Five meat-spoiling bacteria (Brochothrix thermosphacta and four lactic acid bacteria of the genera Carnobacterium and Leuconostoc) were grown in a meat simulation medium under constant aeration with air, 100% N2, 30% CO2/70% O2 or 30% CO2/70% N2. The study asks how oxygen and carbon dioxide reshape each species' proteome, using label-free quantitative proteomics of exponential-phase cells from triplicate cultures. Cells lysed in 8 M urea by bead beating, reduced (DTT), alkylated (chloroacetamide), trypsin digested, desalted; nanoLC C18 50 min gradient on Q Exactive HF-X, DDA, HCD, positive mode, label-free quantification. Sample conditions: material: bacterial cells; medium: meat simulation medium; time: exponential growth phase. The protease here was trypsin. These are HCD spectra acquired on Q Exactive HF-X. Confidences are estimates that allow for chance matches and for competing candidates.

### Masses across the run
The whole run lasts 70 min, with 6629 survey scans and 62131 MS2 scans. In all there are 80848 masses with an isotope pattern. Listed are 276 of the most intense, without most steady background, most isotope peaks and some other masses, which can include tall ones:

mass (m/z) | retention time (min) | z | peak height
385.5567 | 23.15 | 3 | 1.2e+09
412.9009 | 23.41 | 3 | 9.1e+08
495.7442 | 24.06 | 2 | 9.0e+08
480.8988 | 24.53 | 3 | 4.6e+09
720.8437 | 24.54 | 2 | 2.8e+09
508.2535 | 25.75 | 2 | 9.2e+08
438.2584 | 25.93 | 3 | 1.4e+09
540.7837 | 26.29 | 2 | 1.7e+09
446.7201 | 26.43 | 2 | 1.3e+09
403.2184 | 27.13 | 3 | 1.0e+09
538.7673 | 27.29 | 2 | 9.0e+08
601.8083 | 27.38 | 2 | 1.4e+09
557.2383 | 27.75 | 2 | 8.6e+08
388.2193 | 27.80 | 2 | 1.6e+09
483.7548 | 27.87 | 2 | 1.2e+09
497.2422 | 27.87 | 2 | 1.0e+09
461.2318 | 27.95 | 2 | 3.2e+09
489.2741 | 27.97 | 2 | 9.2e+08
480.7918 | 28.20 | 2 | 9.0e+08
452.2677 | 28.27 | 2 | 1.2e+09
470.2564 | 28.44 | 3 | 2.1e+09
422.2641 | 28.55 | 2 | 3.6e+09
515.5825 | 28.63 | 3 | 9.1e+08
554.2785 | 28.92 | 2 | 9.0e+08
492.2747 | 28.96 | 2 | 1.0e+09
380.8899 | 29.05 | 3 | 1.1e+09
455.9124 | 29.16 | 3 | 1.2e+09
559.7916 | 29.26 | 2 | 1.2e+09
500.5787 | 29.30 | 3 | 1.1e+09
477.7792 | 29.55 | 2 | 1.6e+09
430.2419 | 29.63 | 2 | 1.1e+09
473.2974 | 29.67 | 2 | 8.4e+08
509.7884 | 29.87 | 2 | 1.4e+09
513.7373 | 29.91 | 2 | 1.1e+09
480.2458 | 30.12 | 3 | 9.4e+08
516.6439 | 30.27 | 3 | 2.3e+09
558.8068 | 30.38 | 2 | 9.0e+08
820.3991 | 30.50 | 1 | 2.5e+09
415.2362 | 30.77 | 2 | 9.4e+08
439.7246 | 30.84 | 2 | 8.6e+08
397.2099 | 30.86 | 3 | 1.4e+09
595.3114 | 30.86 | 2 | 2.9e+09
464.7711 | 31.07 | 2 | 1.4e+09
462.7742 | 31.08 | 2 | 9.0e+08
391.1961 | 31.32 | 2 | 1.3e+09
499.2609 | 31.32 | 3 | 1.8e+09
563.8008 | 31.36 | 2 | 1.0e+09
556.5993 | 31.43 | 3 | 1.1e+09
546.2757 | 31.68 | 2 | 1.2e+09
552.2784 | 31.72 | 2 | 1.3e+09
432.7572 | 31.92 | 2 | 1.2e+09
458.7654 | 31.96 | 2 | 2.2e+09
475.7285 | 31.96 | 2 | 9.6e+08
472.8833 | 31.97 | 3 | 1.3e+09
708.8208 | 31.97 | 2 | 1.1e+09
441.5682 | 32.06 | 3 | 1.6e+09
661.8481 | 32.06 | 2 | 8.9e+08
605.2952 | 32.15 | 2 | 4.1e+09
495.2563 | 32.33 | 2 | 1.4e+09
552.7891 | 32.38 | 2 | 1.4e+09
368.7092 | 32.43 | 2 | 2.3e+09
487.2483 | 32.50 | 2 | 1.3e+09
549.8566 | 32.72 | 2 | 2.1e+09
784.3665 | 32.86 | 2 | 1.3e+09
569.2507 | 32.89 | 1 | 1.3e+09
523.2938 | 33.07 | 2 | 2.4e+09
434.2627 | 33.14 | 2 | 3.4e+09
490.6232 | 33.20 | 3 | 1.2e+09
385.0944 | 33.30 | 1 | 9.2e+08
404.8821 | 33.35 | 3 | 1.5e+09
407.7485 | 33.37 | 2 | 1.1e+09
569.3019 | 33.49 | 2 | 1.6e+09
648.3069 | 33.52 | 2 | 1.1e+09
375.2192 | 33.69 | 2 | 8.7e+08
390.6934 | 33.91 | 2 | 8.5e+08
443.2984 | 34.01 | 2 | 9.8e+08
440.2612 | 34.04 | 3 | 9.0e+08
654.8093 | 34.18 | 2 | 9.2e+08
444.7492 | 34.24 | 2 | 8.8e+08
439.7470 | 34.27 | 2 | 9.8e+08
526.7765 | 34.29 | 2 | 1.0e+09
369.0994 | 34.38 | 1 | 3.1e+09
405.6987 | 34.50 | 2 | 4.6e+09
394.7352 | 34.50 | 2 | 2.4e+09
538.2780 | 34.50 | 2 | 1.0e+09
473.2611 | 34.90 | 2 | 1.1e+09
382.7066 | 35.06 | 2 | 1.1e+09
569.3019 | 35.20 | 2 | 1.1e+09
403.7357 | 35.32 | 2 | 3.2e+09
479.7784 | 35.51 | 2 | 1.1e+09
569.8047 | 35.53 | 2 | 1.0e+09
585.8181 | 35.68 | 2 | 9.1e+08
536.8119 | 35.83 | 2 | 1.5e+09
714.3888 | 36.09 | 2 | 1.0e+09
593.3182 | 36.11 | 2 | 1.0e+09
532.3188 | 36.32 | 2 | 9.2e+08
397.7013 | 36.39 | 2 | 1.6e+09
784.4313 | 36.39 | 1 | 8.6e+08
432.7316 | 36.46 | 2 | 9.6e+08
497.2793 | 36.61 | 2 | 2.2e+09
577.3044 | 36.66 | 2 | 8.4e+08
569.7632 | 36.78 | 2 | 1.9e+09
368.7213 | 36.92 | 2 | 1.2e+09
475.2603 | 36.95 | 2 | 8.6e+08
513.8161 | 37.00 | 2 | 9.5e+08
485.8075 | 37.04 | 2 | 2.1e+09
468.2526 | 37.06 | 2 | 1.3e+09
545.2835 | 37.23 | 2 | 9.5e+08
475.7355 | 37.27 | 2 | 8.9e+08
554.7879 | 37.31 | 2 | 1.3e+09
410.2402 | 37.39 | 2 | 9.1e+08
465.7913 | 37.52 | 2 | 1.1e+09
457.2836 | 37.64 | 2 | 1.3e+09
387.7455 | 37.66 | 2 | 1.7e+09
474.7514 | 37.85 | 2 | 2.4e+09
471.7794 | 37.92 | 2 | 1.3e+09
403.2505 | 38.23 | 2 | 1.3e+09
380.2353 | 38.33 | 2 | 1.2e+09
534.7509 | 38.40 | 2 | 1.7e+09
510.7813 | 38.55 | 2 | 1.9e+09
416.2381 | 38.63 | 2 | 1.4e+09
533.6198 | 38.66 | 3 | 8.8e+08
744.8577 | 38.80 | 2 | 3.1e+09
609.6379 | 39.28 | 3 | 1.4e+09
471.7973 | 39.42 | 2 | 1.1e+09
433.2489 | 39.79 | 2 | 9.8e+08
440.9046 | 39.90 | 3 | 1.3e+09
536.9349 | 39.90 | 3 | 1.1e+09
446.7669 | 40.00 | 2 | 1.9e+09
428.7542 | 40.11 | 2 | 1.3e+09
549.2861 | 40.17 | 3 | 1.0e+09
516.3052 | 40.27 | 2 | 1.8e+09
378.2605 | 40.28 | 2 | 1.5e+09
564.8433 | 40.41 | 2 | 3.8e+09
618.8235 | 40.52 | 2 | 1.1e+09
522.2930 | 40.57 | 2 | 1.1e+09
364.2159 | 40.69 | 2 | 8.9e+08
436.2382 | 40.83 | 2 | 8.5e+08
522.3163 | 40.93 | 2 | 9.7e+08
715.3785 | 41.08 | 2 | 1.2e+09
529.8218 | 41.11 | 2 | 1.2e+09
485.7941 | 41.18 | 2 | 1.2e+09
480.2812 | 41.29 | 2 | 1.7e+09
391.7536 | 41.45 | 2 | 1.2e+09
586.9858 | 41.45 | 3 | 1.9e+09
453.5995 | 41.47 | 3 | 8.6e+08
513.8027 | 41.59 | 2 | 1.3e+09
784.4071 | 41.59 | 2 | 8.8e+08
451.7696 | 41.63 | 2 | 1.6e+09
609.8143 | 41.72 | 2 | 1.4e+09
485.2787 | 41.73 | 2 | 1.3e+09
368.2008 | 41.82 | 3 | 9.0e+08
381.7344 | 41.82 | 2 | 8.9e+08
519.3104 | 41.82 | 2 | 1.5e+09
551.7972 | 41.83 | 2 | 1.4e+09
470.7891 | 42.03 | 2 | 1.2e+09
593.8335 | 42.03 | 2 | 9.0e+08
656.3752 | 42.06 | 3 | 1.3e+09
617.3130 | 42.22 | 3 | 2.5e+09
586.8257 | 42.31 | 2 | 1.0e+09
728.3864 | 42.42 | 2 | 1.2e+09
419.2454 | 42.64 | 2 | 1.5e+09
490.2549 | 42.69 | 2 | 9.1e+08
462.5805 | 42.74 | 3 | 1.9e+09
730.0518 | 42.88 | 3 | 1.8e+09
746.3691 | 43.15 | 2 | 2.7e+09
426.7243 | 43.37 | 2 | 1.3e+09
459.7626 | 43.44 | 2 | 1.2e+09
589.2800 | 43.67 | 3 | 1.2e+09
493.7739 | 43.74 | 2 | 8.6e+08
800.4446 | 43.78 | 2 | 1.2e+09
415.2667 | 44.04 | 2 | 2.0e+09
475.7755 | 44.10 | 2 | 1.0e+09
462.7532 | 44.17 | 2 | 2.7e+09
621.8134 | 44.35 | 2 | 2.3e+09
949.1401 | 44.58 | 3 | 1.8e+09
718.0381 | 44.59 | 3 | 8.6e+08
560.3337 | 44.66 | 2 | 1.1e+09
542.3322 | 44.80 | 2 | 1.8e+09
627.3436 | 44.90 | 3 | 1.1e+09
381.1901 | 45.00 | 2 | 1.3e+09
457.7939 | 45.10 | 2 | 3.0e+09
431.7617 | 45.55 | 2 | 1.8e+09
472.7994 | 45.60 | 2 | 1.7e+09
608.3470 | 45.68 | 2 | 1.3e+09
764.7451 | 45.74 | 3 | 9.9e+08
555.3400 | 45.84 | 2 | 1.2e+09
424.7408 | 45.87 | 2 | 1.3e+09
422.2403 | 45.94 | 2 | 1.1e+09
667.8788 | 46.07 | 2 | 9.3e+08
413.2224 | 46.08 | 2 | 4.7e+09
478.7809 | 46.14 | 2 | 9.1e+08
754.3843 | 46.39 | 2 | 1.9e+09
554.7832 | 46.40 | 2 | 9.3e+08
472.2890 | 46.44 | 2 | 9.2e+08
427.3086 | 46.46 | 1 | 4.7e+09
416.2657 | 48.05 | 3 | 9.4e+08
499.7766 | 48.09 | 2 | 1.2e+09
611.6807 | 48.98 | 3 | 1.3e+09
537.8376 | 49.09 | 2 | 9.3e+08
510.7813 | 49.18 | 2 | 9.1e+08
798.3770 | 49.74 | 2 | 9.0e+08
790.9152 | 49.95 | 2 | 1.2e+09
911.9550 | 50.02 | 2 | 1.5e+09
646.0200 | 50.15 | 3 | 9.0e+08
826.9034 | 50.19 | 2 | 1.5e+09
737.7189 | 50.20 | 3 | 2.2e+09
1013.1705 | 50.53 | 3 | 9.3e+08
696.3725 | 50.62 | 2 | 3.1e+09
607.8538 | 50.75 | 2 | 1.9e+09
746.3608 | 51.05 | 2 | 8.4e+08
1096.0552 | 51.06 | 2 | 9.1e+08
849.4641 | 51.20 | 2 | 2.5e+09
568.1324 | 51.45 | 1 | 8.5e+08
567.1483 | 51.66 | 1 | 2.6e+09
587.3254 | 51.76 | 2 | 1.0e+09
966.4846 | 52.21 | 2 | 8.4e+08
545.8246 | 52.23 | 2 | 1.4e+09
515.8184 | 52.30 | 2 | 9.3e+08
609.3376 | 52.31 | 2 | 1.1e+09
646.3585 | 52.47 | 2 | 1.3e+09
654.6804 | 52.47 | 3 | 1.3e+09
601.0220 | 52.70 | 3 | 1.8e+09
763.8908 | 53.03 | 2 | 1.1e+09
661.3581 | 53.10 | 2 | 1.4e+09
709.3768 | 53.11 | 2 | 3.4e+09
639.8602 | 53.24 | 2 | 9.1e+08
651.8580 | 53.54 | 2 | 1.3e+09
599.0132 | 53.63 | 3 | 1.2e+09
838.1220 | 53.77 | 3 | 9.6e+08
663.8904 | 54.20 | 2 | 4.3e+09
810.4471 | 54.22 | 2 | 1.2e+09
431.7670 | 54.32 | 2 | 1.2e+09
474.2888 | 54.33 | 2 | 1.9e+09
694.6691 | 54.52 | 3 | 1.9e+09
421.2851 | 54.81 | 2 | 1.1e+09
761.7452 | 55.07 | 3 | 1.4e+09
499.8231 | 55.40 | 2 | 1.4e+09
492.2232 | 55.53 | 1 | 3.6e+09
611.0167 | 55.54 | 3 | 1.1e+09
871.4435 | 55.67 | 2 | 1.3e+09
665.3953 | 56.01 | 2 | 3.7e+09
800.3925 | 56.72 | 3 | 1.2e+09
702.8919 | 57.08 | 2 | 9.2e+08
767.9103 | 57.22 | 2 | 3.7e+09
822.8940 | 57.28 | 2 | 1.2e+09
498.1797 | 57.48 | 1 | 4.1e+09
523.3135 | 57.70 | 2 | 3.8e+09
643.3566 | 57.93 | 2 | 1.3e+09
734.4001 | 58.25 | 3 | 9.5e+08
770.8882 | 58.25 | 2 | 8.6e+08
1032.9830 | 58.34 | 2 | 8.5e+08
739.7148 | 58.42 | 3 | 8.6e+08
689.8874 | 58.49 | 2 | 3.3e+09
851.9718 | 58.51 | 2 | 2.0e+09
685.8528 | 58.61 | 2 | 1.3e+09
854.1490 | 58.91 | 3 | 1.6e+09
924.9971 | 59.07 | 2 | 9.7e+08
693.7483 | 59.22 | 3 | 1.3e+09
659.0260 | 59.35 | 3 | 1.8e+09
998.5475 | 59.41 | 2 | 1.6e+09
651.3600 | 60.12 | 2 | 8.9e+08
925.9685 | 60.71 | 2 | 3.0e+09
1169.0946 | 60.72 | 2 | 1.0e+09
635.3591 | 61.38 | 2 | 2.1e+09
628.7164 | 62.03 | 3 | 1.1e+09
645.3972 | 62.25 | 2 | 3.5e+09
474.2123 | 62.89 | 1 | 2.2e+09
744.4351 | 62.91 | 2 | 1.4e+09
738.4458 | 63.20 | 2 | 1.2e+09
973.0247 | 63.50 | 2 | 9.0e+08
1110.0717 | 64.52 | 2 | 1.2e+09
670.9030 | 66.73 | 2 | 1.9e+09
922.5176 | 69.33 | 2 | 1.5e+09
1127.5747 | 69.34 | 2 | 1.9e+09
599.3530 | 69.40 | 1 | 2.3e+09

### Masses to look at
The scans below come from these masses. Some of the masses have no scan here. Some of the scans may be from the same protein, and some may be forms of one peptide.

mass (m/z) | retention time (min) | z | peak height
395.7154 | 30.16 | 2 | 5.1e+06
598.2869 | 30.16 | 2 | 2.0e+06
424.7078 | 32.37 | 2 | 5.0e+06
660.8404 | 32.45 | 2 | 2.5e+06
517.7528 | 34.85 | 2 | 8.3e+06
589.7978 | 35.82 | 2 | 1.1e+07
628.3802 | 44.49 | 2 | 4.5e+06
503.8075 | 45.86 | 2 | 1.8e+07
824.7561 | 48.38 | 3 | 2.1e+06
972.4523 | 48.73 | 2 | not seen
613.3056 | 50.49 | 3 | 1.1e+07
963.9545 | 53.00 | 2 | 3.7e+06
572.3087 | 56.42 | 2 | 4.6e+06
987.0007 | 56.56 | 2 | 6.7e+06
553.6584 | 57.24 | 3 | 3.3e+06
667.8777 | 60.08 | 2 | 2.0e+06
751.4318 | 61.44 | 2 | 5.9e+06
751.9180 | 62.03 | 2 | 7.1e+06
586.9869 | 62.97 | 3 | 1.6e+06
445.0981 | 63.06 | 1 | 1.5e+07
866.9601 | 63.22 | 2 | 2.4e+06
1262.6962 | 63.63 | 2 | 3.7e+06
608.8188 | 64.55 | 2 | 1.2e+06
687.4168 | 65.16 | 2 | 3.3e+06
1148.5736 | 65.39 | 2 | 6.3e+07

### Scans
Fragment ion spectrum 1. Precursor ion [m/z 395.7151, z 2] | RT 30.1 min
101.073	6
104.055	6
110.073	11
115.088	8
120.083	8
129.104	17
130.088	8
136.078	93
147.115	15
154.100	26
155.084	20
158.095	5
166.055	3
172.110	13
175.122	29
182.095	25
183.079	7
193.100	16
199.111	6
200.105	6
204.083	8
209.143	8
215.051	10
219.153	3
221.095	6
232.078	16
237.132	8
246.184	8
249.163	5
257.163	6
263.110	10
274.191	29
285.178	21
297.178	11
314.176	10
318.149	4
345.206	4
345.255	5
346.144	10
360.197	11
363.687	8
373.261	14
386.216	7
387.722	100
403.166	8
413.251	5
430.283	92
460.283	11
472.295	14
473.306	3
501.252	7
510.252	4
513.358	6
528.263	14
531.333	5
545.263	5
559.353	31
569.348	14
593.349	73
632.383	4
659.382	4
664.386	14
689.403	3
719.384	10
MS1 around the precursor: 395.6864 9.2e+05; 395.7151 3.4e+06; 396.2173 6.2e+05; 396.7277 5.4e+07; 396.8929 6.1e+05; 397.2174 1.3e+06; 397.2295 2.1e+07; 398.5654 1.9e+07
Top hit: AC(+57.02)VDVVK (confidence 90%)
Assignments:
147.115 → y(1) +K
246.184 → y(2) +V
345.255 → y(3) +V
460.283 → y(4) +D
559.353 → y(5) +V
719.384 → y(6) +C(+57.02)
360.197 → y(6)++
232.078 → b(2) +AC(+57.02)
129.104 → y(1)-H2O
130.088 → y(1)-NH3
204.083 → a(2)

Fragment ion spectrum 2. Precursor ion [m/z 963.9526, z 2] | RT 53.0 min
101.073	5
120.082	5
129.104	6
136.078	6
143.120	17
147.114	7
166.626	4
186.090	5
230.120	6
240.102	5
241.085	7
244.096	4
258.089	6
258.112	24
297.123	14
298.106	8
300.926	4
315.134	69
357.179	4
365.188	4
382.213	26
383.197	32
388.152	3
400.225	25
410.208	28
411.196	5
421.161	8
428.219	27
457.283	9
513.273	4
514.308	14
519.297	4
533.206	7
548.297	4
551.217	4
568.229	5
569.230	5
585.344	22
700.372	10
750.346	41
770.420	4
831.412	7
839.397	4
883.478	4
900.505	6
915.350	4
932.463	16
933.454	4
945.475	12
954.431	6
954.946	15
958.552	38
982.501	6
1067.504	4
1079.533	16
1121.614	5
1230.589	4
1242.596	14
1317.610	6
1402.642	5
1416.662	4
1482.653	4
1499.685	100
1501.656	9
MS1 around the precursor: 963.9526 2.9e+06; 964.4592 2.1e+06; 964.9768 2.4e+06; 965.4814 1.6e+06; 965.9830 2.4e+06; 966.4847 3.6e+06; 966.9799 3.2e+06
Top hit: QEGIPC(+57.02)YFTMDAGPNVK (confidence 99%)
Assignments:
147.114 → y(1) +K
457.283 → y(4) +PNV
514.308 → y(5) +G
585.344 → y(6) +A
700.372 → y(7) +D
831.412 → y(8) +M
932.463 → y(9) +T
1079.533 → y(10) +F
1242.596 → y(11) +Y
1402.642 → y(12) +C(+57.02)
1499.685 → y(13) +P
750.346 → y(13)++
258.112 → b(2) +QE
315.134 → b(3) +G
428.219 → b(4) +I
129.104 → y(1)-H2O
1482.653 → y(13)-NH3
240.102 → b(2)-H2O
241.085 → b(2)-NH3
297.123 → b(3)-H2O
298.106 → b(3)-NH3
410.208 → b(4)-H2O
411.196 → b(4)-NH3
101.073 → a(1)
230.120 → a(2)
400.225 → a(4)
954.946 → p-H2O++
244.096 → int. DAG
421.161 → int. PC(+57.02)Y
568.229 → int. PC(+57.02)YF
120.082 → imm F
136.078 → imm Y

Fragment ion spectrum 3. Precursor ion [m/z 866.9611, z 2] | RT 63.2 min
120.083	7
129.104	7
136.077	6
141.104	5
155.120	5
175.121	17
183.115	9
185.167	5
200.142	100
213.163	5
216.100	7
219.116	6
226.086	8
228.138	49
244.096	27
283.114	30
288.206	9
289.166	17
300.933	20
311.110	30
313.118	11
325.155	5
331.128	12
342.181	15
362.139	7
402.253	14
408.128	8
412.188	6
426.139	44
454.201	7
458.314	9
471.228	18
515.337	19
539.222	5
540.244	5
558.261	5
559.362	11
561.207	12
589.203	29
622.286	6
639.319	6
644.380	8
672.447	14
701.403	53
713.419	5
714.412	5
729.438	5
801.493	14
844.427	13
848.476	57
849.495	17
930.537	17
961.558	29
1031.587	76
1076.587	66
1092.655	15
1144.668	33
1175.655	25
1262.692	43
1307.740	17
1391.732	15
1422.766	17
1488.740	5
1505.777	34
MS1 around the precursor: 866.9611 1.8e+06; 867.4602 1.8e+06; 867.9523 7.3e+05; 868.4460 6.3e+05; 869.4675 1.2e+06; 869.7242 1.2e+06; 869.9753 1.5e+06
Top hit: NINESVDLFGELLNR (confidence 99%)
Assignments:
175.121 → y(1) +R
289.166 → y(2) +N
402.253 → y(3) +L
515.337 → y(4) +L
644.380 → y(5) +E
701.403 → y(6) +G
848.476 → y(7) +F
961.558 → y(8) +L
1076.587 → y(9) +D
1175.655 → y(10) +V
1262.692 → y(11) +S
1391.732 → y(12) +E
1505.777 → y(13) +N
228.138 → b(2) +NI
342.181 → b(3) +N
471.228 → b(4) +E
558.261 → b(5) +S
1488.740 → y(13)-NH3
325.155 → b(3)-NH3
454.201 → b(4)-NH3
540.244 → b(5)-H2O
639.319 → b(6)-H2O
200.142 → a(2)
216.100 → int. NE-CO
226.086 → int. NE-H2O
244.096 → int. NE
313.118 → int. NES-H2O
331.128 → int. NES
120.083 → imm F

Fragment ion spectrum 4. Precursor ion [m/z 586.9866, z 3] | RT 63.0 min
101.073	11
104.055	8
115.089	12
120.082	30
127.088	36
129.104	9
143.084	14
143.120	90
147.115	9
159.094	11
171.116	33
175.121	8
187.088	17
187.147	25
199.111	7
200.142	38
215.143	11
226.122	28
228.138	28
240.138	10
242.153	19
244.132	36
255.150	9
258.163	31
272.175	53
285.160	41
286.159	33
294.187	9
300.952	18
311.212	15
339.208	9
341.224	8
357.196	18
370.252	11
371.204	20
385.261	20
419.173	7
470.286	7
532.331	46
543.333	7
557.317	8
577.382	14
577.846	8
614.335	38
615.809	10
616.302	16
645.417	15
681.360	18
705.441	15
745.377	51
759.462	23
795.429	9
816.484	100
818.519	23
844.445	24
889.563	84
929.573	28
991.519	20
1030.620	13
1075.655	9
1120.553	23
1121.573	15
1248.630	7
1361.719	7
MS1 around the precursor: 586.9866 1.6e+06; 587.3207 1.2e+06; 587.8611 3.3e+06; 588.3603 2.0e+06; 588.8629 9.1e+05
Top hit: GLNLLQEFVMGSVSHK (confidence 99%)
Assignments:
147.115 → y(1) +K
557.317 → y(5)
614.335 → y(6) +G
745.377 → y(7) +M
844.445 → y(8) +V
991.519 → y(9) +F
1120.553 → y(10) +E
1248.630 → y(11) +Q
1361.719 → y(12) +L
681.360 → y(12)++
171.116 → b(2) +GL
285.160 → b(3) +N
129.104 → y(1)-H2O
615.809 → y(11)-H2O++
616.302 → y(11)-NH3++
143.120 → a(2)
226.122 → int. GSV-H2O
244.132 → int. GSV
341.224 → int. LNL
101.073 → imm Q
104.055 → imm M
120.082 → imm F
Apparently also in the isolation window: VWAIQGLLFK (2+), giving b(2) 286.159, y(2) 294.187, b(3) 357.196, b(4) 470.286, y(5) 577.382, y(6) 705.441, y(7) 818.519, y(8) 889.563

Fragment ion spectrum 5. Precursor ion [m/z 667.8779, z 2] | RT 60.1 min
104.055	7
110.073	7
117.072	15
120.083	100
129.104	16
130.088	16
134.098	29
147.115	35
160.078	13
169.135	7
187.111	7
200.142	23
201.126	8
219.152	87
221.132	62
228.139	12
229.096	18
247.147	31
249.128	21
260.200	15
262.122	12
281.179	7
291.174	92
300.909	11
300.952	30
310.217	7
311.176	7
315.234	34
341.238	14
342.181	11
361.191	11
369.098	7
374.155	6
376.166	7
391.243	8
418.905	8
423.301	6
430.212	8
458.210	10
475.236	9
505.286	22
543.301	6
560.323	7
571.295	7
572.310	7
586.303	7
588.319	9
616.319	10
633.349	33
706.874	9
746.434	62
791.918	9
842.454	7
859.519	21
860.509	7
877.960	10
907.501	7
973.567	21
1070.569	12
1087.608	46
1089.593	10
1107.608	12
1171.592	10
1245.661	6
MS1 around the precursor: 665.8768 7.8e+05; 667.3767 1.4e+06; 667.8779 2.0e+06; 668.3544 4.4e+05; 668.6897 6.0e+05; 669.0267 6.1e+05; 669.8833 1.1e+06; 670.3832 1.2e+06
Top hit: VFNNLLQNMLK via the M+1 peak (confidence 99%)
Assignments:
147.115 → y(1) +K
260.200 → y(2) +L
391.243 → y(3) +M
505.286 → y(4) +N
633.349 → y(5) +Q
746.434 → y(6) +L
859.519 → y(7) +L
973.567 → y(8) +N
1087.608 → y(9) +N
247.147 → b(2) +VF
361.191 → b(3) +N
475.236 → b(4) +N
588.319 → b(5) +L
129.104 → y(1)-H2O
130.088 → y(1)-NH3
616.319 → y(5)-NH3
1070.569 → y(9)-NH3
458.210 → b(4)-NH3
571.295 → b(5)-NH3
219.152 → a(2)
560.323 → a(5)
200.142 → int. NL-CO
228.139 → int. NL
229.096 → int. NN
262.122 → int. FN
342.181 → int. NNL
374.155 → int. QNM
376.166 → int. FNN
104.055 → imm M
120.083 → imm F

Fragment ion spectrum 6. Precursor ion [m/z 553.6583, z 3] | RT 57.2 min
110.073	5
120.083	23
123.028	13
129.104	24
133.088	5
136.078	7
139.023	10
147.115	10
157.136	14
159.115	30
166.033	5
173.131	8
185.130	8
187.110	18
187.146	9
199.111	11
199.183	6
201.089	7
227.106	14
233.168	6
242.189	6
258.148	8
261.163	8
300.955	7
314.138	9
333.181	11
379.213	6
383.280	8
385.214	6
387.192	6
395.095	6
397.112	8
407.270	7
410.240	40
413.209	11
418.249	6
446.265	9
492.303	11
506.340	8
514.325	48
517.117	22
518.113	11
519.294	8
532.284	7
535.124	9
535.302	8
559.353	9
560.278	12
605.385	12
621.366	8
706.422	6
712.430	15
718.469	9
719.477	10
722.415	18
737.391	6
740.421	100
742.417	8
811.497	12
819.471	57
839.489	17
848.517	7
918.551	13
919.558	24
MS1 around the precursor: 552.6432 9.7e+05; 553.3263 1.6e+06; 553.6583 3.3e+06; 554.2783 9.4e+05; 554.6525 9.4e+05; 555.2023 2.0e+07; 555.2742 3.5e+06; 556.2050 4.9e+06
Top hit: RLLMPEVPTDVFIK via the M+1 peak (confidence 99%)
Assignments:
147.115 → y(1) +K
407.270 → y(3) +FI
506.340 → y(4) +V
621.366 → y(5) +D
722.415 → y(6) +T
819.471 → y(7) +P
410.240 → y(7)++
383.280 → b(3) +RLL
514.325 → b(4) +M
740.421 → b(6) +PE
839.489 → b(7) +V
519.294 → b(9)++ +PT
129.104 → y(1)-H2O
242.189 → y(2)-H2O
742.417 → y(13)-H2O++
712.430 → a(6)
811.497 → a(7)
199.111 → int. PT
227.106 → int. PE
233.168 → int. FI-CO
261.163 → int. FI
314.138 → int. PTD
413.209 → int. VPTD
560.278 → int. PTDVF
120.083 → imm F

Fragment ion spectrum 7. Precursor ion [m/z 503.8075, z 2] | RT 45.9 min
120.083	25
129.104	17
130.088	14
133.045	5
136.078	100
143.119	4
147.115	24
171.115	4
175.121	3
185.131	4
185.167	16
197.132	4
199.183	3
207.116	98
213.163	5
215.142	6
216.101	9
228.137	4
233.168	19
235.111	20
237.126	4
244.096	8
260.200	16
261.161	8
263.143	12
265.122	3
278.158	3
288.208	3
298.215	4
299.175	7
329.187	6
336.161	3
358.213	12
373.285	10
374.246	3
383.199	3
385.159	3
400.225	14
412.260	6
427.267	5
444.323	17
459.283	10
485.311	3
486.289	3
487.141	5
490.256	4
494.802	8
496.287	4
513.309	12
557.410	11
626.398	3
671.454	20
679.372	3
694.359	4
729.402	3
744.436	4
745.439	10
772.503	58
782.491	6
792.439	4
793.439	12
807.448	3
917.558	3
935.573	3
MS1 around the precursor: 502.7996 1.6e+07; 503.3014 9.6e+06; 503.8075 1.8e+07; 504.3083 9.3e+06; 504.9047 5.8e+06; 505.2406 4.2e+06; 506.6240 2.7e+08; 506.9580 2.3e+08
Top hit: AYTNIALIK (confidence 99%)
Assignments:
147.115 → y(1) +K
260.200 → y(2) +I
373.285 → y(3) +L
444.323 → y(4) +A
557.410 → y(5) +I
671.454 → y(6) +N
772.503 → y(7) +T
935.573 → y(8) +Y
235.111 → b(2) +AY
336.161 → b(3) +T
129.104 → y(1)-H2O
130.088 → y(1)-NH3
917.558 → y(8)-H2O
459.283 → y(8)-H2O++
729.402 → b(7)-H2O
207.116 → a(2)
494.802 → p-H2O++
185.131 → int. IA
216.101 → int. TN
228.137 → int. NI
237.126 → int. YT-CO
265.122 → int. YT
298.215 → int. IAL
299.175 → int. NIA
329.187 → int. TNI
400.225 → int. TNIA
412.260 → int. NIAL
136.078 → imm Y

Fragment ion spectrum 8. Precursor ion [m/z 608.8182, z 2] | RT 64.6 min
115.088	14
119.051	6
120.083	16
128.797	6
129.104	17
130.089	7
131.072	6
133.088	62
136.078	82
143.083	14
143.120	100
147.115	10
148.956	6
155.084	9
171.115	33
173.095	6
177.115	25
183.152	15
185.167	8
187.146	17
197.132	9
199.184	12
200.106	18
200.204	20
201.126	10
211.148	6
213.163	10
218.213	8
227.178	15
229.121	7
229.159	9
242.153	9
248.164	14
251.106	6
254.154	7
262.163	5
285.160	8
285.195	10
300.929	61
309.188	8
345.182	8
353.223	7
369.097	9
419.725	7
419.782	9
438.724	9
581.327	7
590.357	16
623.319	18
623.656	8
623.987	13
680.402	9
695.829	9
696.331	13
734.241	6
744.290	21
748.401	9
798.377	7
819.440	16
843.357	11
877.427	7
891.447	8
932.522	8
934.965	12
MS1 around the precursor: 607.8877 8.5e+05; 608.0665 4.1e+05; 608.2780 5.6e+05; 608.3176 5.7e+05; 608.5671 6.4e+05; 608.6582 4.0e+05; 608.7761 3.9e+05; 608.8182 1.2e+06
Top hit: no reliable match

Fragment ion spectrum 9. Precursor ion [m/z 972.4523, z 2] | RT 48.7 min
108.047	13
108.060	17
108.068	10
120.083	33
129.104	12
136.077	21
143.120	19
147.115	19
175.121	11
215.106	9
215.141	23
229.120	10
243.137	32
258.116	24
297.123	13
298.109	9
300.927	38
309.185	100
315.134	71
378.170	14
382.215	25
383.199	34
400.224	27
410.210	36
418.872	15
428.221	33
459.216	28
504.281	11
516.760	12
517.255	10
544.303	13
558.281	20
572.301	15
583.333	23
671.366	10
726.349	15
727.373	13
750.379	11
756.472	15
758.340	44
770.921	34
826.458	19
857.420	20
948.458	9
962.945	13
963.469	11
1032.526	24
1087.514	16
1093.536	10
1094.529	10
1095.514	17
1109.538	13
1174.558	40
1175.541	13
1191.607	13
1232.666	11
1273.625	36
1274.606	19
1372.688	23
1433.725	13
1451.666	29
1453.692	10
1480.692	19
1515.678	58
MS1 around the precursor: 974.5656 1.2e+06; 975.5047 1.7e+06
Top hit: QEGIPC(+57.02)YFTM(+15.99)DAGPNVK via the M+1 peak (confidence 85%) or none of these (confidence 15%)
Assignments:
147.115 → y(1) +K
948.458 → y(9)
1095.514 → y(10) +F
1515.678 → y(13) +PC(+57.02)Y
758.340 → y(13)++
315.134 → b(3) +QEG
428.221 → b(4) +I
129.104 → y(1)-H2O
726.349 → y(13)-CH4SO++
297.123 → b(3)-H2O
298.109 → b(3)-NH3
410.210 → b(4)-H2O
400.224 → a(4)
962.945 → p-H2O++
120.083 → imm F
136.077 → imm Y

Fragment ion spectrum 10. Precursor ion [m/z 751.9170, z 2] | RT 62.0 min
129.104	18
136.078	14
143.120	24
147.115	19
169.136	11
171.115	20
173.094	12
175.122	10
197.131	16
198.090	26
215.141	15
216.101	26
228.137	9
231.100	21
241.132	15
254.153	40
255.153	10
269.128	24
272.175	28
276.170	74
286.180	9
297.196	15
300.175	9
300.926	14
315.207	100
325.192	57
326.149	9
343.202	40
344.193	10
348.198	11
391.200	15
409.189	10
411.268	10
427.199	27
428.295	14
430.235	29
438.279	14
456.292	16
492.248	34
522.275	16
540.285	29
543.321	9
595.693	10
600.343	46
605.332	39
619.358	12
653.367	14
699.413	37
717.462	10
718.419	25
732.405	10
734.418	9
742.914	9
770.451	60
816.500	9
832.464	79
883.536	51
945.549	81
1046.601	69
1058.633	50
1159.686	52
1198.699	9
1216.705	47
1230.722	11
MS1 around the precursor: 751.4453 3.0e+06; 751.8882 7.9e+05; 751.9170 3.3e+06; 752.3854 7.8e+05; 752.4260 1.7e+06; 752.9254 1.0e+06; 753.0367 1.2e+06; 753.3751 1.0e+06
Top hit: GGTAGTLLNLLTDTR (confidence 90%)
Assignments:
175.122 → y(1) +R
276.170 → y(2) +T
391.200 → y(3) +D
492.248 → y(4) +T
605.332 → y(5) +L
718.419 → y(6) +L
832.464 → y(7) +N
945.549 → y(8) +L
1058.633 → y(9) +L
1159.686 → y(10) +T
1216.705 → y(11) +G
216.101 → b(3) +GGT
1198.699 → y(11)-H2O
600.343 → y(11)-NH3++
198.090 → b(3)-H2O
269.128 → b(4)-H2O
326.149 → b(5)-H2O
427.199 → b(6)-H2O
540.285 → b(7)-H2O
653.367 → b(8)-H2O
742.914 → p-H2O++
173.094 → int. TA
197.131 → int. TL-H2O
215.141 → int. TL
228.137 → int. LN
Apparently also in the isolation window: GLTALYLAVGLDPAK (2+), giving y(1) 147.115, b(2) 171.115, y(3) 315.207, b(4) 343.202, y(4) 430.235, y(5) 543.321, b(6) 619.358, y(7) 699.413, y(8) 770.451, y(9) 883.536, y(10) 1046.601, y(12) 1230.722

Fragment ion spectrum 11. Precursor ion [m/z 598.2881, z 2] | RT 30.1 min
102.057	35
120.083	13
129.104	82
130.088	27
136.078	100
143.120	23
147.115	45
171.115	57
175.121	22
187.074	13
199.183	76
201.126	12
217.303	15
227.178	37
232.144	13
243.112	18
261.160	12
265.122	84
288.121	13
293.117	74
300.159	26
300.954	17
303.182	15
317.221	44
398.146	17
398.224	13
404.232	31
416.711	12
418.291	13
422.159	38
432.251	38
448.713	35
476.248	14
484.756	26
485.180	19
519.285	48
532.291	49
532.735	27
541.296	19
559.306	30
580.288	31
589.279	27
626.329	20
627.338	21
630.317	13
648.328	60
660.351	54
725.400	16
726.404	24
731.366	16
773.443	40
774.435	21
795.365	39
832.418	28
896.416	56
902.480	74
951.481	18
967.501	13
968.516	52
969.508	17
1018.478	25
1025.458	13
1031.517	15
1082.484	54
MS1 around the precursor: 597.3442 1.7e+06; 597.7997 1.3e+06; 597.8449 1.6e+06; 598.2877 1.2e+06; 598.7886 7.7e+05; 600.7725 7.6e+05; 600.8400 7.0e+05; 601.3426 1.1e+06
Top hit: LGETM(+15.99)ESN(+0.98)GLK (confidence 99%)
Assignments:
147.115 → y(1) +K
317.221 → y(3) +GL
432.251 → y(4) +N(+0.98)
519.285 → y(5) +S
648.328 → y(6) +E
795.365 → y(7) +M(+15.99)
896.416 → y(8) +T
448.713 → y(8)++
1025.458 → y(9) +E
1082.484 → y(10) +G
171.115 → b(2) +LG
300.159 → b(3) +E
129.104 → y(1)-H2O
130.088 → y(1)-NH3
630.317 → y(6)-H2O
731.366 → y(7)-CH4SO
832.418 → y(8)-CH4SO
416.711 → y(8)-CH4SO++
1018.478 → y(10)-CH4SO
532.735 → y(10)-H2O++
143.120 → a(2)
589.279 → p-H2O++
288.121 → int. GET
102.057 → imm E

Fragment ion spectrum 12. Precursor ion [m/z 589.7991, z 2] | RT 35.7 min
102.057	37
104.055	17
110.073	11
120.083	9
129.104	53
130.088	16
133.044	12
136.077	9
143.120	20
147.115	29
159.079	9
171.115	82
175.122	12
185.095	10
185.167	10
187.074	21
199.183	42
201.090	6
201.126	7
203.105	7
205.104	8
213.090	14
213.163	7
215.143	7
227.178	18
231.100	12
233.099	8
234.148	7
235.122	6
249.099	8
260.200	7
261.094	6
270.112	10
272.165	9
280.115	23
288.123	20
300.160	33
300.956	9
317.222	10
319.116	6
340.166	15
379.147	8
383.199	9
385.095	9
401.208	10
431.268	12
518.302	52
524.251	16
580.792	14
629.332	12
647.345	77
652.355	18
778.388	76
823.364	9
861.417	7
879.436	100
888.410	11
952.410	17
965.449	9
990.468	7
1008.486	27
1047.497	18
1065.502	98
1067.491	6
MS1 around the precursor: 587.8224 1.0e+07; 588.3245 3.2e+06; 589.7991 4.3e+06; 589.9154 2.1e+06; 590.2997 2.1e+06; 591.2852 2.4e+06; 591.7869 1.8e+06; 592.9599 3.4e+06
Against scan 11, the neutral mass is about 16.98 Da lighter. Recurring here: that scan's b(2), b(3), y(1) and y(3). Shifted by that mass: that scan's y(7) to 778.388, y(8) to 879.436, y(9) to 1008.486, y(10) to 1065.502.
Top hit: LGETMESNGLK (confidence 99%)
Assignments:
147.115 → y(1) +K
260.200 → y(2) +L
317.222 → y(3) +G
431.268 → y(4) +N
518.302 → y(5) +S
647.345 → y(6) +E
778.388 → y(7) +M
879.436 → y(8) +T
1008.486 → y(9) +E
1065.502 → y(10) +G
171.115 → b(2) +LG
300.160 → b(3) +E
401.208 → b(4) +T
129.104 → y(1)-H2O
130.088 → y(1)-NH3
629.332 → y(6)-H2O
990.468 → y(9)-H2O
1047.497 → y(10)-H2O
524.251 → y(10)-H2O++
383.199 → b(4)-H2O
143.120 → a(2)
272.165 → a(3)
580.792 → p-H2O++
159.079 → int. GE-CO
187.074 → int. GE
203.105 → int. ET-CO
205.104 → int. TM-CO
213.090 → int. ET-H2O
231.100 → int. ET
233.099 → int. TM
261.094 → int. ME
270.112 → int. GET-H2O
288.123 → int. GET
102.057 → imm E
104.055 → imm M

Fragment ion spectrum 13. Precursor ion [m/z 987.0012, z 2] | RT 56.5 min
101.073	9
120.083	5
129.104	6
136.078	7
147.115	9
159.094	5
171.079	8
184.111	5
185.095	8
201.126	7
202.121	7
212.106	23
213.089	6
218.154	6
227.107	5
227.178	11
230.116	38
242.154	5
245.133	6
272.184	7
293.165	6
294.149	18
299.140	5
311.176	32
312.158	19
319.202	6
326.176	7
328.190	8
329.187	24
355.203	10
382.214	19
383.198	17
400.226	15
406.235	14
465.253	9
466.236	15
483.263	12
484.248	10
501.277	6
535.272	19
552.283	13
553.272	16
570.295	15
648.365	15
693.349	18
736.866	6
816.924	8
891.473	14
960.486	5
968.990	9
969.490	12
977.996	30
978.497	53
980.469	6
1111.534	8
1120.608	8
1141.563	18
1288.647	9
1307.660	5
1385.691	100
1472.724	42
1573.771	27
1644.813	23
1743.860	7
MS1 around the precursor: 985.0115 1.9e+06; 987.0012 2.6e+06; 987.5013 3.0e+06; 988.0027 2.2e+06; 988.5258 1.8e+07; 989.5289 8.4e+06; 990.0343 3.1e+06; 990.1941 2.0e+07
Top hit: QTVATSPFYSGWLESTAK (confidence 99%)
Assignments:
147.115 → y(1) +K
218.154 → y(2) +A
319.202 → y(3) +T
406.235 → y(4) +S
535.272 → y(5) +E
648.365 → y(6) +L
891.473 → y(8) +GW
978.497 → y(9) +S
1141.563 → y(10) +Y
1288.647 → y(11) +F
1385.691 → y(12) +P
693.349 → y(12)++
1472.724 → y(13) +S
736.866 → y(13)++
1573.771 → y(14) +T
1644.813 → y(15) +A
1743.860 → y(16) +V
230.116 → b(2) +QT
329.187 → b(3) +V
400.226 → b(4) +A
501.277 → b(5) +T
129.104 → y(1)-H2O
201.126 → y(2)-NH3
960.486 → y(9)-H2O
212.106 → b(2)-H2O
213.089 → b(2)-NH3
311.176 → b(3)-H2O
312.158 → b(3)-NH3
382.214 → b(4)-H2O
383.198 → b(4)-NH3
483.263 → b(5)-H2O
484.248 → b(5)-NH3
570.295 → b(6)-H2O
101.073 → a(1)
202.121 → a(2)
977.996 → p-H2O++
185.095 → int. SP
245.133 → int. PF
120.083 → imm F
136.078 → imm Y
159.094 → imm W

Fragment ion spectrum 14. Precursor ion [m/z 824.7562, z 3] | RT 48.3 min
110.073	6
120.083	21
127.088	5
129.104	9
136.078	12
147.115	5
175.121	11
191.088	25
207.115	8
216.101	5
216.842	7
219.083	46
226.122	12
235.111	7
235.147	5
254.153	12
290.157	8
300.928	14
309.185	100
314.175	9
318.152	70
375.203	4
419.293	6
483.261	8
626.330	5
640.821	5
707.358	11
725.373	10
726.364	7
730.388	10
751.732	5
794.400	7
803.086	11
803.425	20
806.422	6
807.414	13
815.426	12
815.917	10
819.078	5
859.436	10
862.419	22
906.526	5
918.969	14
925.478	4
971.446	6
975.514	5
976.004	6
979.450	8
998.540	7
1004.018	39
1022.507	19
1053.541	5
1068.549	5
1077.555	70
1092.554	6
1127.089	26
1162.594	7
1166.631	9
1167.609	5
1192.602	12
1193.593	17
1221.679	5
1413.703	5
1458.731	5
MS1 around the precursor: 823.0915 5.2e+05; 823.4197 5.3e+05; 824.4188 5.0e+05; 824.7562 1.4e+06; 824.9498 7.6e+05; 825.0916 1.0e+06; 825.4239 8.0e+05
Top hit: no reliable match

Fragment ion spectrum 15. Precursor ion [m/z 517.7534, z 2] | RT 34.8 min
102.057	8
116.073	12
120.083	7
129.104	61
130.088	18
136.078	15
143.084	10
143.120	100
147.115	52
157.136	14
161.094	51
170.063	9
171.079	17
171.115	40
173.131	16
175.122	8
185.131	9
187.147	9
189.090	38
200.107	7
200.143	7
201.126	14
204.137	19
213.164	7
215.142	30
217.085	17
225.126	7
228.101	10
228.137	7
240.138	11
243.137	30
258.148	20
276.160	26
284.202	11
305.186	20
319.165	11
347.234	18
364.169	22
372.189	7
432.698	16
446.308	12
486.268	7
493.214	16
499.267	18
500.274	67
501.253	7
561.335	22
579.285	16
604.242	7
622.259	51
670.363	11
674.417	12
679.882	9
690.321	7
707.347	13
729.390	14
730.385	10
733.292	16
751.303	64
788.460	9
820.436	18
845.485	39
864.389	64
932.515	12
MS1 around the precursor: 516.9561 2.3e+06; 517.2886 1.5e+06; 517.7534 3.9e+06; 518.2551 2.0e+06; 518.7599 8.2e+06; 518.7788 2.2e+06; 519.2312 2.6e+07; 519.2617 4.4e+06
Top hit: GILEEEC(+57.02)GK (confidence 99%)
Assignments:
147.115 → y(1) +K
204.137 → y(2) +G
364.169 → y(3) +C(+57.02)
493.214 → y(4) +E
622.259 → y(5) +E
751.303 → y(6) +E
864.389 → y(7) +L
432.698 → y(7)++
171.115 → b(2) +GI
284.202 → b(3) +L
129.104 → y(1)-H2O
130.088 → y(1)-NH3
604.242 → y(5)-H2O
733.292 → y(6)-H2O
143.120 → a(2)
102.057 → imm E

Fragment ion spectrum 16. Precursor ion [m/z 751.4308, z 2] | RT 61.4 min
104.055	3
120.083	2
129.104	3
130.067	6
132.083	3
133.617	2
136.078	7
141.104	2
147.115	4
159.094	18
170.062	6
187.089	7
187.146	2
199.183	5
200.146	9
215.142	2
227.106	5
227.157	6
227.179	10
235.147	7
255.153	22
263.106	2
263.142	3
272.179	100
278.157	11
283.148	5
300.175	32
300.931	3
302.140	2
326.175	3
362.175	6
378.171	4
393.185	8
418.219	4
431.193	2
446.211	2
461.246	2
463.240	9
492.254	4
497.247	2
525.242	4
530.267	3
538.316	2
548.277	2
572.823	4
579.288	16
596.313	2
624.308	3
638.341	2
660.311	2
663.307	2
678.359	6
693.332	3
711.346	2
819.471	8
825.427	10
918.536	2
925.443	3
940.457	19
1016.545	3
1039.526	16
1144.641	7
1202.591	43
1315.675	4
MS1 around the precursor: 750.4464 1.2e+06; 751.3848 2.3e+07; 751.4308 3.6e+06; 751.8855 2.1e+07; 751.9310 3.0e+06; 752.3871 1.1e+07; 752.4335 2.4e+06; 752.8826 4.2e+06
Top hit: LLMPEVPTDVFIK (confidence 90%)
Assignments:
147.115 → y(1) +K
819.471 → y(7)
918.536 → y(8) +V
1144.641 → y(10) +PE
572.823 → y(10)++
638.341 → y(11)++ +M
227.179 → b(2) +LL
129.104 → y(1)-H2O
199.183 → a(2)
104.055 → imm M
120.083 → imm F

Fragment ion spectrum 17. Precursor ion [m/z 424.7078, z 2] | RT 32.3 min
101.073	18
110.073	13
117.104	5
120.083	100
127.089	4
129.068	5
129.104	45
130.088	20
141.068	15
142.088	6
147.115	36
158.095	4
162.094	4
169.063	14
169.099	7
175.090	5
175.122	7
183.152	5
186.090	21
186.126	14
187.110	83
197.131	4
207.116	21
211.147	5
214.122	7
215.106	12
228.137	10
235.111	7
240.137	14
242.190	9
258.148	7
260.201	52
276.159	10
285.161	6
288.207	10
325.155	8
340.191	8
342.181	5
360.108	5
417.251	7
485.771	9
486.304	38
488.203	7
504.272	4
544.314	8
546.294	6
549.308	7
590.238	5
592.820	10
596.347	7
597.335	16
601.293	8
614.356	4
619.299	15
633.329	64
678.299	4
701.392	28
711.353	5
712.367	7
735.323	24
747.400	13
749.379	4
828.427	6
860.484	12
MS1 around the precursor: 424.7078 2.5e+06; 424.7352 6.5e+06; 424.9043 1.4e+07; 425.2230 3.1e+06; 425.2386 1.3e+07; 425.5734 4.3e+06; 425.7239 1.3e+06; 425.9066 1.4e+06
Top hit: no peptide assigned

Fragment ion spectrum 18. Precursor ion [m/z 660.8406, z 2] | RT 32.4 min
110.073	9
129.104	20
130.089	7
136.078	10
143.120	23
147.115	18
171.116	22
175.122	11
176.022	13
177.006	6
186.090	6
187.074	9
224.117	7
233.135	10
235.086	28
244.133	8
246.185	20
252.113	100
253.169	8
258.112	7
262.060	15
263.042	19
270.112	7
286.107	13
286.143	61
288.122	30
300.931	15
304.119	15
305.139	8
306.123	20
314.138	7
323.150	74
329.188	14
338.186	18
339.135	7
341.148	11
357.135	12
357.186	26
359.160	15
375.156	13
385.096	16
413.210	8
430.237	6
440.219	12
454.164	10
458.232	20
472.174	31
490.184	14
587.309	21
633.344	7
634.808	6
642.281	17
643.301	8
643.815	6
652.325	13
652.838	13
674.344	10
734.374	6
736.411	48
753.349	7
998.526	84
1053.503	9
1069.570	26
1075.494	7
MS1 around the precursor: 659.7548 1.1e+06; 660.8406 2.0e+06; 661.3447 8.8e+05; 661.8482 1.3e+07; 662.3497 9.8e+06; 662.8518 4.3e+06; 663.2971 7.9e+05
Top hit: NHAPNLSPEDVK (confidence 99%)
Assignments:
147.115 → y(1) +K
246.185 → y(2) +V
587.309 → y(5) +PED
674.344 → y(6) +S
998.526 → y(9) +PNL
1069.570 → y(10) +A
252.113 → b(2) +NH
323.150 → b(3) +A
734.374 → b(7)
1075.494 → b(10) +PED
129.104 → y(1)-H2O
130.089 → y(1)-NH3
235.086 → b(2)-NH3
305.139 → b(3)-H2O
306.123 → b(3)-NH3
224.117 → a(2)
652.325 → p-NH3++
314.138 → int. SPE
110.073 → imm H

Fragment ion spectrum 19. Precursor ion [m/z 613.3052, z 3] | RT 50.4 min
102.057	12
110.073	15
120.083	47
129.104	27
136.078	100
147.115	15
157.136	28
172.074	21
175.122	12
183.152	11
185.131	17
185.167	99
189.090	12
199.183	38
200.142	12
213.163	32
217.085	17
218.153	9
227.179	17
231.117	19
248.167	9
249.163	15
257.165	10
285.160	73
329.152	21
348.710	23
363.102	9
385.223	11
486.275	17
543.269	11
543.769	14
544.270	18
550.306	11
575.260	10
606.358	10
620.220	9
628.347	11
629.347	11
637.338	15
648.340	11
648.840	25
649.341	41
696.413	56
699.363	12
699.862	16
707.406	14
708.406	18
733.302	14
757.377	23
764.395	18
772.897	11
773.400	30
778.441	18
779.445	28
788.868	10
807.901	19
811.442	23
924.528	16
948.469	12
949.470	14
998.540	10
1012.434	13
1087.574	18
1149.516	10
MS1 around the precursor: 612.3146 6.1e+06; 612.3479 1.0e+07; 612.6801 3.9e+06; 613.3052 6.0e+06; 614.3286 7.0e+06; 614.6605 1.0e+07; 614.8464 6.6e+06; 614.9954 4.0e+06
Top hit: QFSDC(+57.02)IYLDPITHTK (confidence 99%)
Assignments:
147.115 → y(1) +K
248.167 → y(2) +T
385.223 → y(3) +H
486.275 → y(4) +T
696.413 → y(6) +PI
348.710 → y(6)++
811.442 → y(7) +D
924.528 → y(8) +L
129.104 → y(1)-H2O
620.220 → b(5)-H2O
733.302 → b(6)-H2O
363.102 → int. SDC(+57.02)
550.306 → int. PITHT
110.073 → imm H
120.083 → imm F
136.078 → imm Y

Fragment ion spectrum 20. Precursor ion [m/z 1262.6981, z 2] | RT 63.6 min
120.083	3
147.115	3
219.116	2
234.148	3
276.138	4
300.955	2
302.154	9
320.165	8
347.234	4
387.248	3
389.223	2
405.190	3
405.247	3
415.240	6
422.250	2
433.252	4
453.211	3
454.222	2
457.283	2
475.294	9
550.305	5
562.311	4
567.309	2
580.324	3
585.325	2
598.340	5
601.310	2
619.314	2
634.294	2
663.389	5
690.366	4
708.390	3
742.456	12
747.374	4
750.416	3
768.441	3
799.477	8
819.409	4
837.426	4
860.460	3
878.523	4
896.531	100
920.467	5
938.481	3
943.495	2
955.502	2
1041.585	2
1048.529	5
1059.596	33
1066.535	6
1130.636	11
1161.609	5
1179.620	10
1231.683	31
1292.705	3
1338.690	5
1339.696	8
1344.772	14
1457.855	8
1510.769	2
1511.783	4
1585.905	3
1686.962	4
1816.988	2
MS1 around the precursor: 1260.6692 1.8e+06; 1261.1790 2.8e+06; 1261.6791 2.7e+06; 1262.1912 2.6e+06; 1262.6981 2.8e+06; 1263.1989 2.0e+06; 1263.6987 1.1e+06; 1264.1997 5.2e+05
Top hit: FATIFQETQLITAYPGPGIQLSK via the M+1 peak (confidence 99%)
Assignments:
147.115 → y(1) +K
234.148 → y(2) +S
347.234 → y(3) +L
475.294 → y(4) +Q
742.456 → y(7) +PGI
799.477 → y(8) +G
896.531 → y(9) +P
1059.596 → y(10) +Y
1130.636 → y(11) +A
1231.683 → y(12) +T
1344.772 → y(13) +I
1457.855 → y(14) +L
1585.905 → y(15) +Q
1686.962 → y(16) +T
219.116 → b(2) +FA
320.165 → b(3) +T
433.252 → b(4) +I
580.324 → b(5) +F
837.426 → b(7) +QE
938.481 → b(8) +T
1066.535 → b(9) +Q
1179.620 → b(10) +L
1292.705 → b(11) +I
457.283 → y(4)-H2O
878.523 → y(9)-H2O
1041.585 → y(10)-H2O
302.154 → b(3)-H2O
415.240 → b(4)-H2O
562.311 → b(5)-H2O
690.366 → b(6)-H2O
819.409 → b(7)-H2O
920.467 → b(8)-H2O
1048.529 → b(9)-H2O
1161.609 → b(10)-H2O
276.138 → int. FQ
389.223 → int. IFQ
550.305 → int. PGPGIQ
120.083 → imm F

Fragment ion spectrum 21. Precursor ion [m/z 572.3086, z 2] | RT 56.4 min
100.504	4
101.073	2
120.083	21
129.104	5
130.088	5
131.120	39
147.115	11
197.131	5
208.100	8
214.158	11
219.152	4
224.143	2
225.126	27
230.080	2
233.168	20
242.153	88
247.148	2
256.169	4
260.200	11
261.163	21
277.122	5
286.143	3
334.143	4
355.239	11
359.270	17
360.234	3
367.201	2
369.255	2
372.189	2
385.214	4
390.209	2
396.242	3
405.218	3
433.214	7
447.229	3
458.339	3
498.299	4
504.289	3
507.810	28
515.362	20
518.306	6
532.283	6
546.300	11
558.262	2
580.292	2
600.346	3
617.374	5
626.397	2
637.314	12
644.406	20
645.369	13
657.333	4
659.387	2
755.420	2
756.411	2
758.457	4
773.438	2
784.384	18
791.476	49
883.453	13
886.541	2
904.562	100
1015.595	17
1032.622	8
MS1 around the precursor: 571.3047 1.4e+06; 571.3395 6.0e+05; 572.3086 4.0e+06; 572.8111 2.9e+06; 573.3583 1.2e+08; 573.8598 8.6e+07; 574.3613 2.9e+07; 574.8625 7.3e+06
Top hit: LFVFGSNFGR (confidence 90%)
Assignments:
580.292 → y(5)
637.314 → y(6) +G
784.384 → y(7) +F
883.453 → y(8) +V
261.163 → b(2) +LF
360.234 → b(3) +V
233.168 → a(2)
120.083 → imm F

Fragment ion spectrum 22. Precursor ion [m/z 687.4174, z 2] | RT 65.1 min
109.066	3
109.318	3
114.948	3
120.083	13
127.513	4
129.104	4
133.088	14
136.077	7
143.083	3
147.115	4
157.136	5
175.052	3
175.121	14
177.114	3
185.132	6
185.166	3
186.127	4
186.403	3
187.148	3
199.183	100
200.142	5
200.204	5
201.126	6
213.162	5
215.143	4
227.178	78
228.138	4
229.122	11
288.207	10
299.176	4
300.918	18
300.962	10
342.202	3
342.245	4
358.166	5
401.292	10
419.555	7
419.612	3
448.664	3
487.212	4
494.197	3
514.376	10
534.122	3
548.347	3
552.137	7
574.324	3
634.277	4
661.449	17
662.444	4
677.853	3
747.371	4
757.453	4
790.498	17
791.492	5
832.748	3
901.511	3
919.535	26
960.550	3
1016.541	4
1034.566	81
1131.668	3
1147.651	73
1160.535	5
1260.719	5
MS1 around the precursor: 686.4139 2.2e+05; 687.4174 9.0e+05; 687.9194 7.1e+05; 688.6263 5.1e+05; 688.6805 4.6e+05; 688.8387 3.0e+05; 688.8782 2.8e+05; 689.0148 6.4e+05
Top hit: LLIDEEFLLLR (confidence 99%)
Assignments:
175.121 → y(1) +R
288.207 → y(2) +L
401.292 → y(3) +L
514.376 → y(4) +L
661.449 → y(5) +F
790.498 → y(6) +E
919.535 → y(7) +E
1034.566 → y(8) +D
1147.651 → y(9) +I
574.324 → y(9)++
227.178 → b(2) +LL
199.183 → a(2)
201.126 → int. ID-CO
229.122 → int. ID
358.166 → int. IDE
487.212 → int. IDEE
120.083 → imm F

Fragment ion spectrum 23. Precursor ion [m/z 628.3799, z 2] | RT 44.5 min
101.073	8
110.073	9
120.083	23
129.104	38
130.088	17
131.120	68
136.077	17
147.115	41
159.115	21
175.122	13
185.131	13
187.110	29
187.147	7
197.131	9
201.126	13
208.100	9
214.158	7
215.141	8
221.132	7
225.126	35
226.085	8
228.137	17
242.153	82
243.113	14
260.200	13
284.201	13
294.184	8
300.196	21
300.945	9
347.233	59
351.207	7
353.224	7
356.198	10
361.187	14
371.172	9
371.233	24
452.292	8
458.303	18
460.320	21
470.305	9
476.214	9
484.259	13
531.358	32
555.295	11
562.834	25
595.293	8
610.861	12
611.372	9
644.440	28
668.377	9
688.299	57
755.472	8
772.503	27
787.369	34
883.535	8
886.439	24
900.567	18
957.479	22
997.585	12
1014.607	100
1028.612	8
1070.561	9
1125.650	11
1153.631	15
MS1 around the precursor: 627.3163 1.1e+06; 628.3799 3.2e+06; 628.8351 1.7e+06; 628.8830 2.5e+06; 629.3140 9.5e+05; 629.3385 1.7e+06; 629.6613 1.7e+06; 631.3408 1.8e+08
Top hit: LQNQQLAISIK (confidence 99%)
Assignments:
147.115 → y(1) +K
260.200 → y(2) +I
347.233 → y(3) +S
460.320 → y(4) +I
531.358 → y(5) +A
644.440 → y(6) +L
772.503 → y(7) +Q
900.567 → y(8) +Q
1014.607 → y(9) +N
242.153 → b(2) +LQ
356.198 → b(3) +N
484.259 → b(4) +Q
129.104 → y(1)-H2O
130.088 → y(1)-NH3
755.472 → y(7)-NH3
883.535 → y(8)-NH3
997.585 → y(9)-NH3
1125.650 → y(10)-NH3
562.834 → y(10)-H2O++
225.126 → b(2)-NH3
595.293 → b(5)-NH3
214.158 → a(2)
185.131 → int. LA
201.126 → int. IS
243.113 → int. QN
371.172 → int. QNQ
101.073 → imm Q

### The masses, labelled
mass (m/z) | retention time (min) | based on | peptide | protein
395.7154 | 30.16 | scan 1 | AC(+57.02)VDVVK | Branched-chain-amino-acid aminotransferase (A0AAW9KBE7)
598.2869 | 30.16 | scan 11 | LGETM(+15.99)ESN(+0.98)GLK | mvaD
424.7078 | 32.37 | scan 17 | no label | -
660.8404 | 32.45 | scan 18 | NHAPNLSPEDVK | histidine kinase (A0AAW9JQX7)
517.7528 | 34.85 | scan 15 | GILEEEC(+57.02)GK | tadA
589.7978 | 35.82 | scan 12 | LGETMESNGLK | mvaD
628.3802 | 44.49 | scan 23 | LQNQQLAISIK | histidine kinase (A0AAW9JQX7)
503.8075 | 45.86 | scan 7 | AYTNIALIK | mvaD
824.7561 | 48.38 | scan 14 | no label | -
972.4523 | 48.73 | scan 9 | QEGIPC(+57.02)YFTM(+15.99)DAGPNVK via the M+1 peak | mvaD
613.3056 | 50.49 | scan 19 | QFSDC(+57.02)IYLDPITHTK | Branched-chain-amino-acid aminotransferase (A0AAW9KBE7)
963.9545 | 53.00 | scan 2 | QEGIPC(+57.02)YFTMDAGPNVK | mvaD
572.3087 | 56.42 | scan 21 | LFVFGSNFGR | ABC transporter substrate-binding protein (A0AAW9JRJ4)
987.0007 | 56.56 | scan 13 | QTVATSPFYSGWLESTAK | mvaD
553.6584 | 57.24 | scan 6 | RLLMPEVPTDVFIK via the M+1 peak | Branched-chain-amino-acid aminotransferase (A0AAW9KBE7)
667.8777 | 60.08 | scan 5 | VFNNLLQNMLK via the M+1 peak | histidine kinase (A0AAW9JQX7)
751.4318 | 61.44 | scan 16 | LLMPEVPTDVFIK | Branched-chain-amino-acid aminotransferase (A0AAW9KBE7)
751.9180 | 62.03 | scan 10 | GGTAGTLLNLLTDTR | tadA
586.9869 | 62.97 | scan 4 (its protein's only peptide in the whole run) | GLNLLQEFVMGSVSHK | Universal stress protein (A0AAW9JYV0) (rests on one peptide)
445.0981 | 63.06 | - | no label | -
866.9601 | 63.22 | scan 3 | NINESVDLFGELLNR | ABC transporter substrate-binding protein (A0AAW9JRJ4)
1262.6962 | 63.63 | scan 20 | FATIFQETQLITAYPGPGIQLSK via the M+1 peak | mvaD
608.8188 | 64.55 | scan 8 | no label | -
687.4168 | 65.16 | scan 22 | LLIDEEFLLLR | histidine kinase (A0AAW9JQX7)
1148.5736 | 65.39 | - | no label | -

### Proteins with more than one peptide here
- Scans 1, 6, 16 and 19: 4 peptides of Branched-chain-amino-acid aminotransferase (RAK27_12515, A0AAW9KBE7). These scans cover residues 89-109 and 203-217 of its 339 residues.
- Scans 2, 7, 9, 11, 12, 13 and 20: 5 peptides of diphosphomevalonate decarboxylase (mvaD, A0AAW9K9M8). These scans cover residues 9-17, 197-214, 231-241, 272-288 and 303-325 of its 329 residues.
- Scans 3 and 21: 2 peptides of ABC transporter substrate-binding protein (RAK27_10625, A0AAW9JRJ4). These scans cover residues 143-157 and 200-209 of its 318 residues.
- Scans 5, 18, 22 and 23: 4 peptides of histidine kinase (RAK27_04970, A0AAW9JQX7). These scans cover residues 73-83, 201-211, 236-247 and 287-297 of its 302 residues.
- Scans 10 and 15: 2 peptides of tRNA-specific adenosine deaminase (tadA, A0AAW9K3T5). These scans cover residues 110-124 and 134-142 of its 173 residues.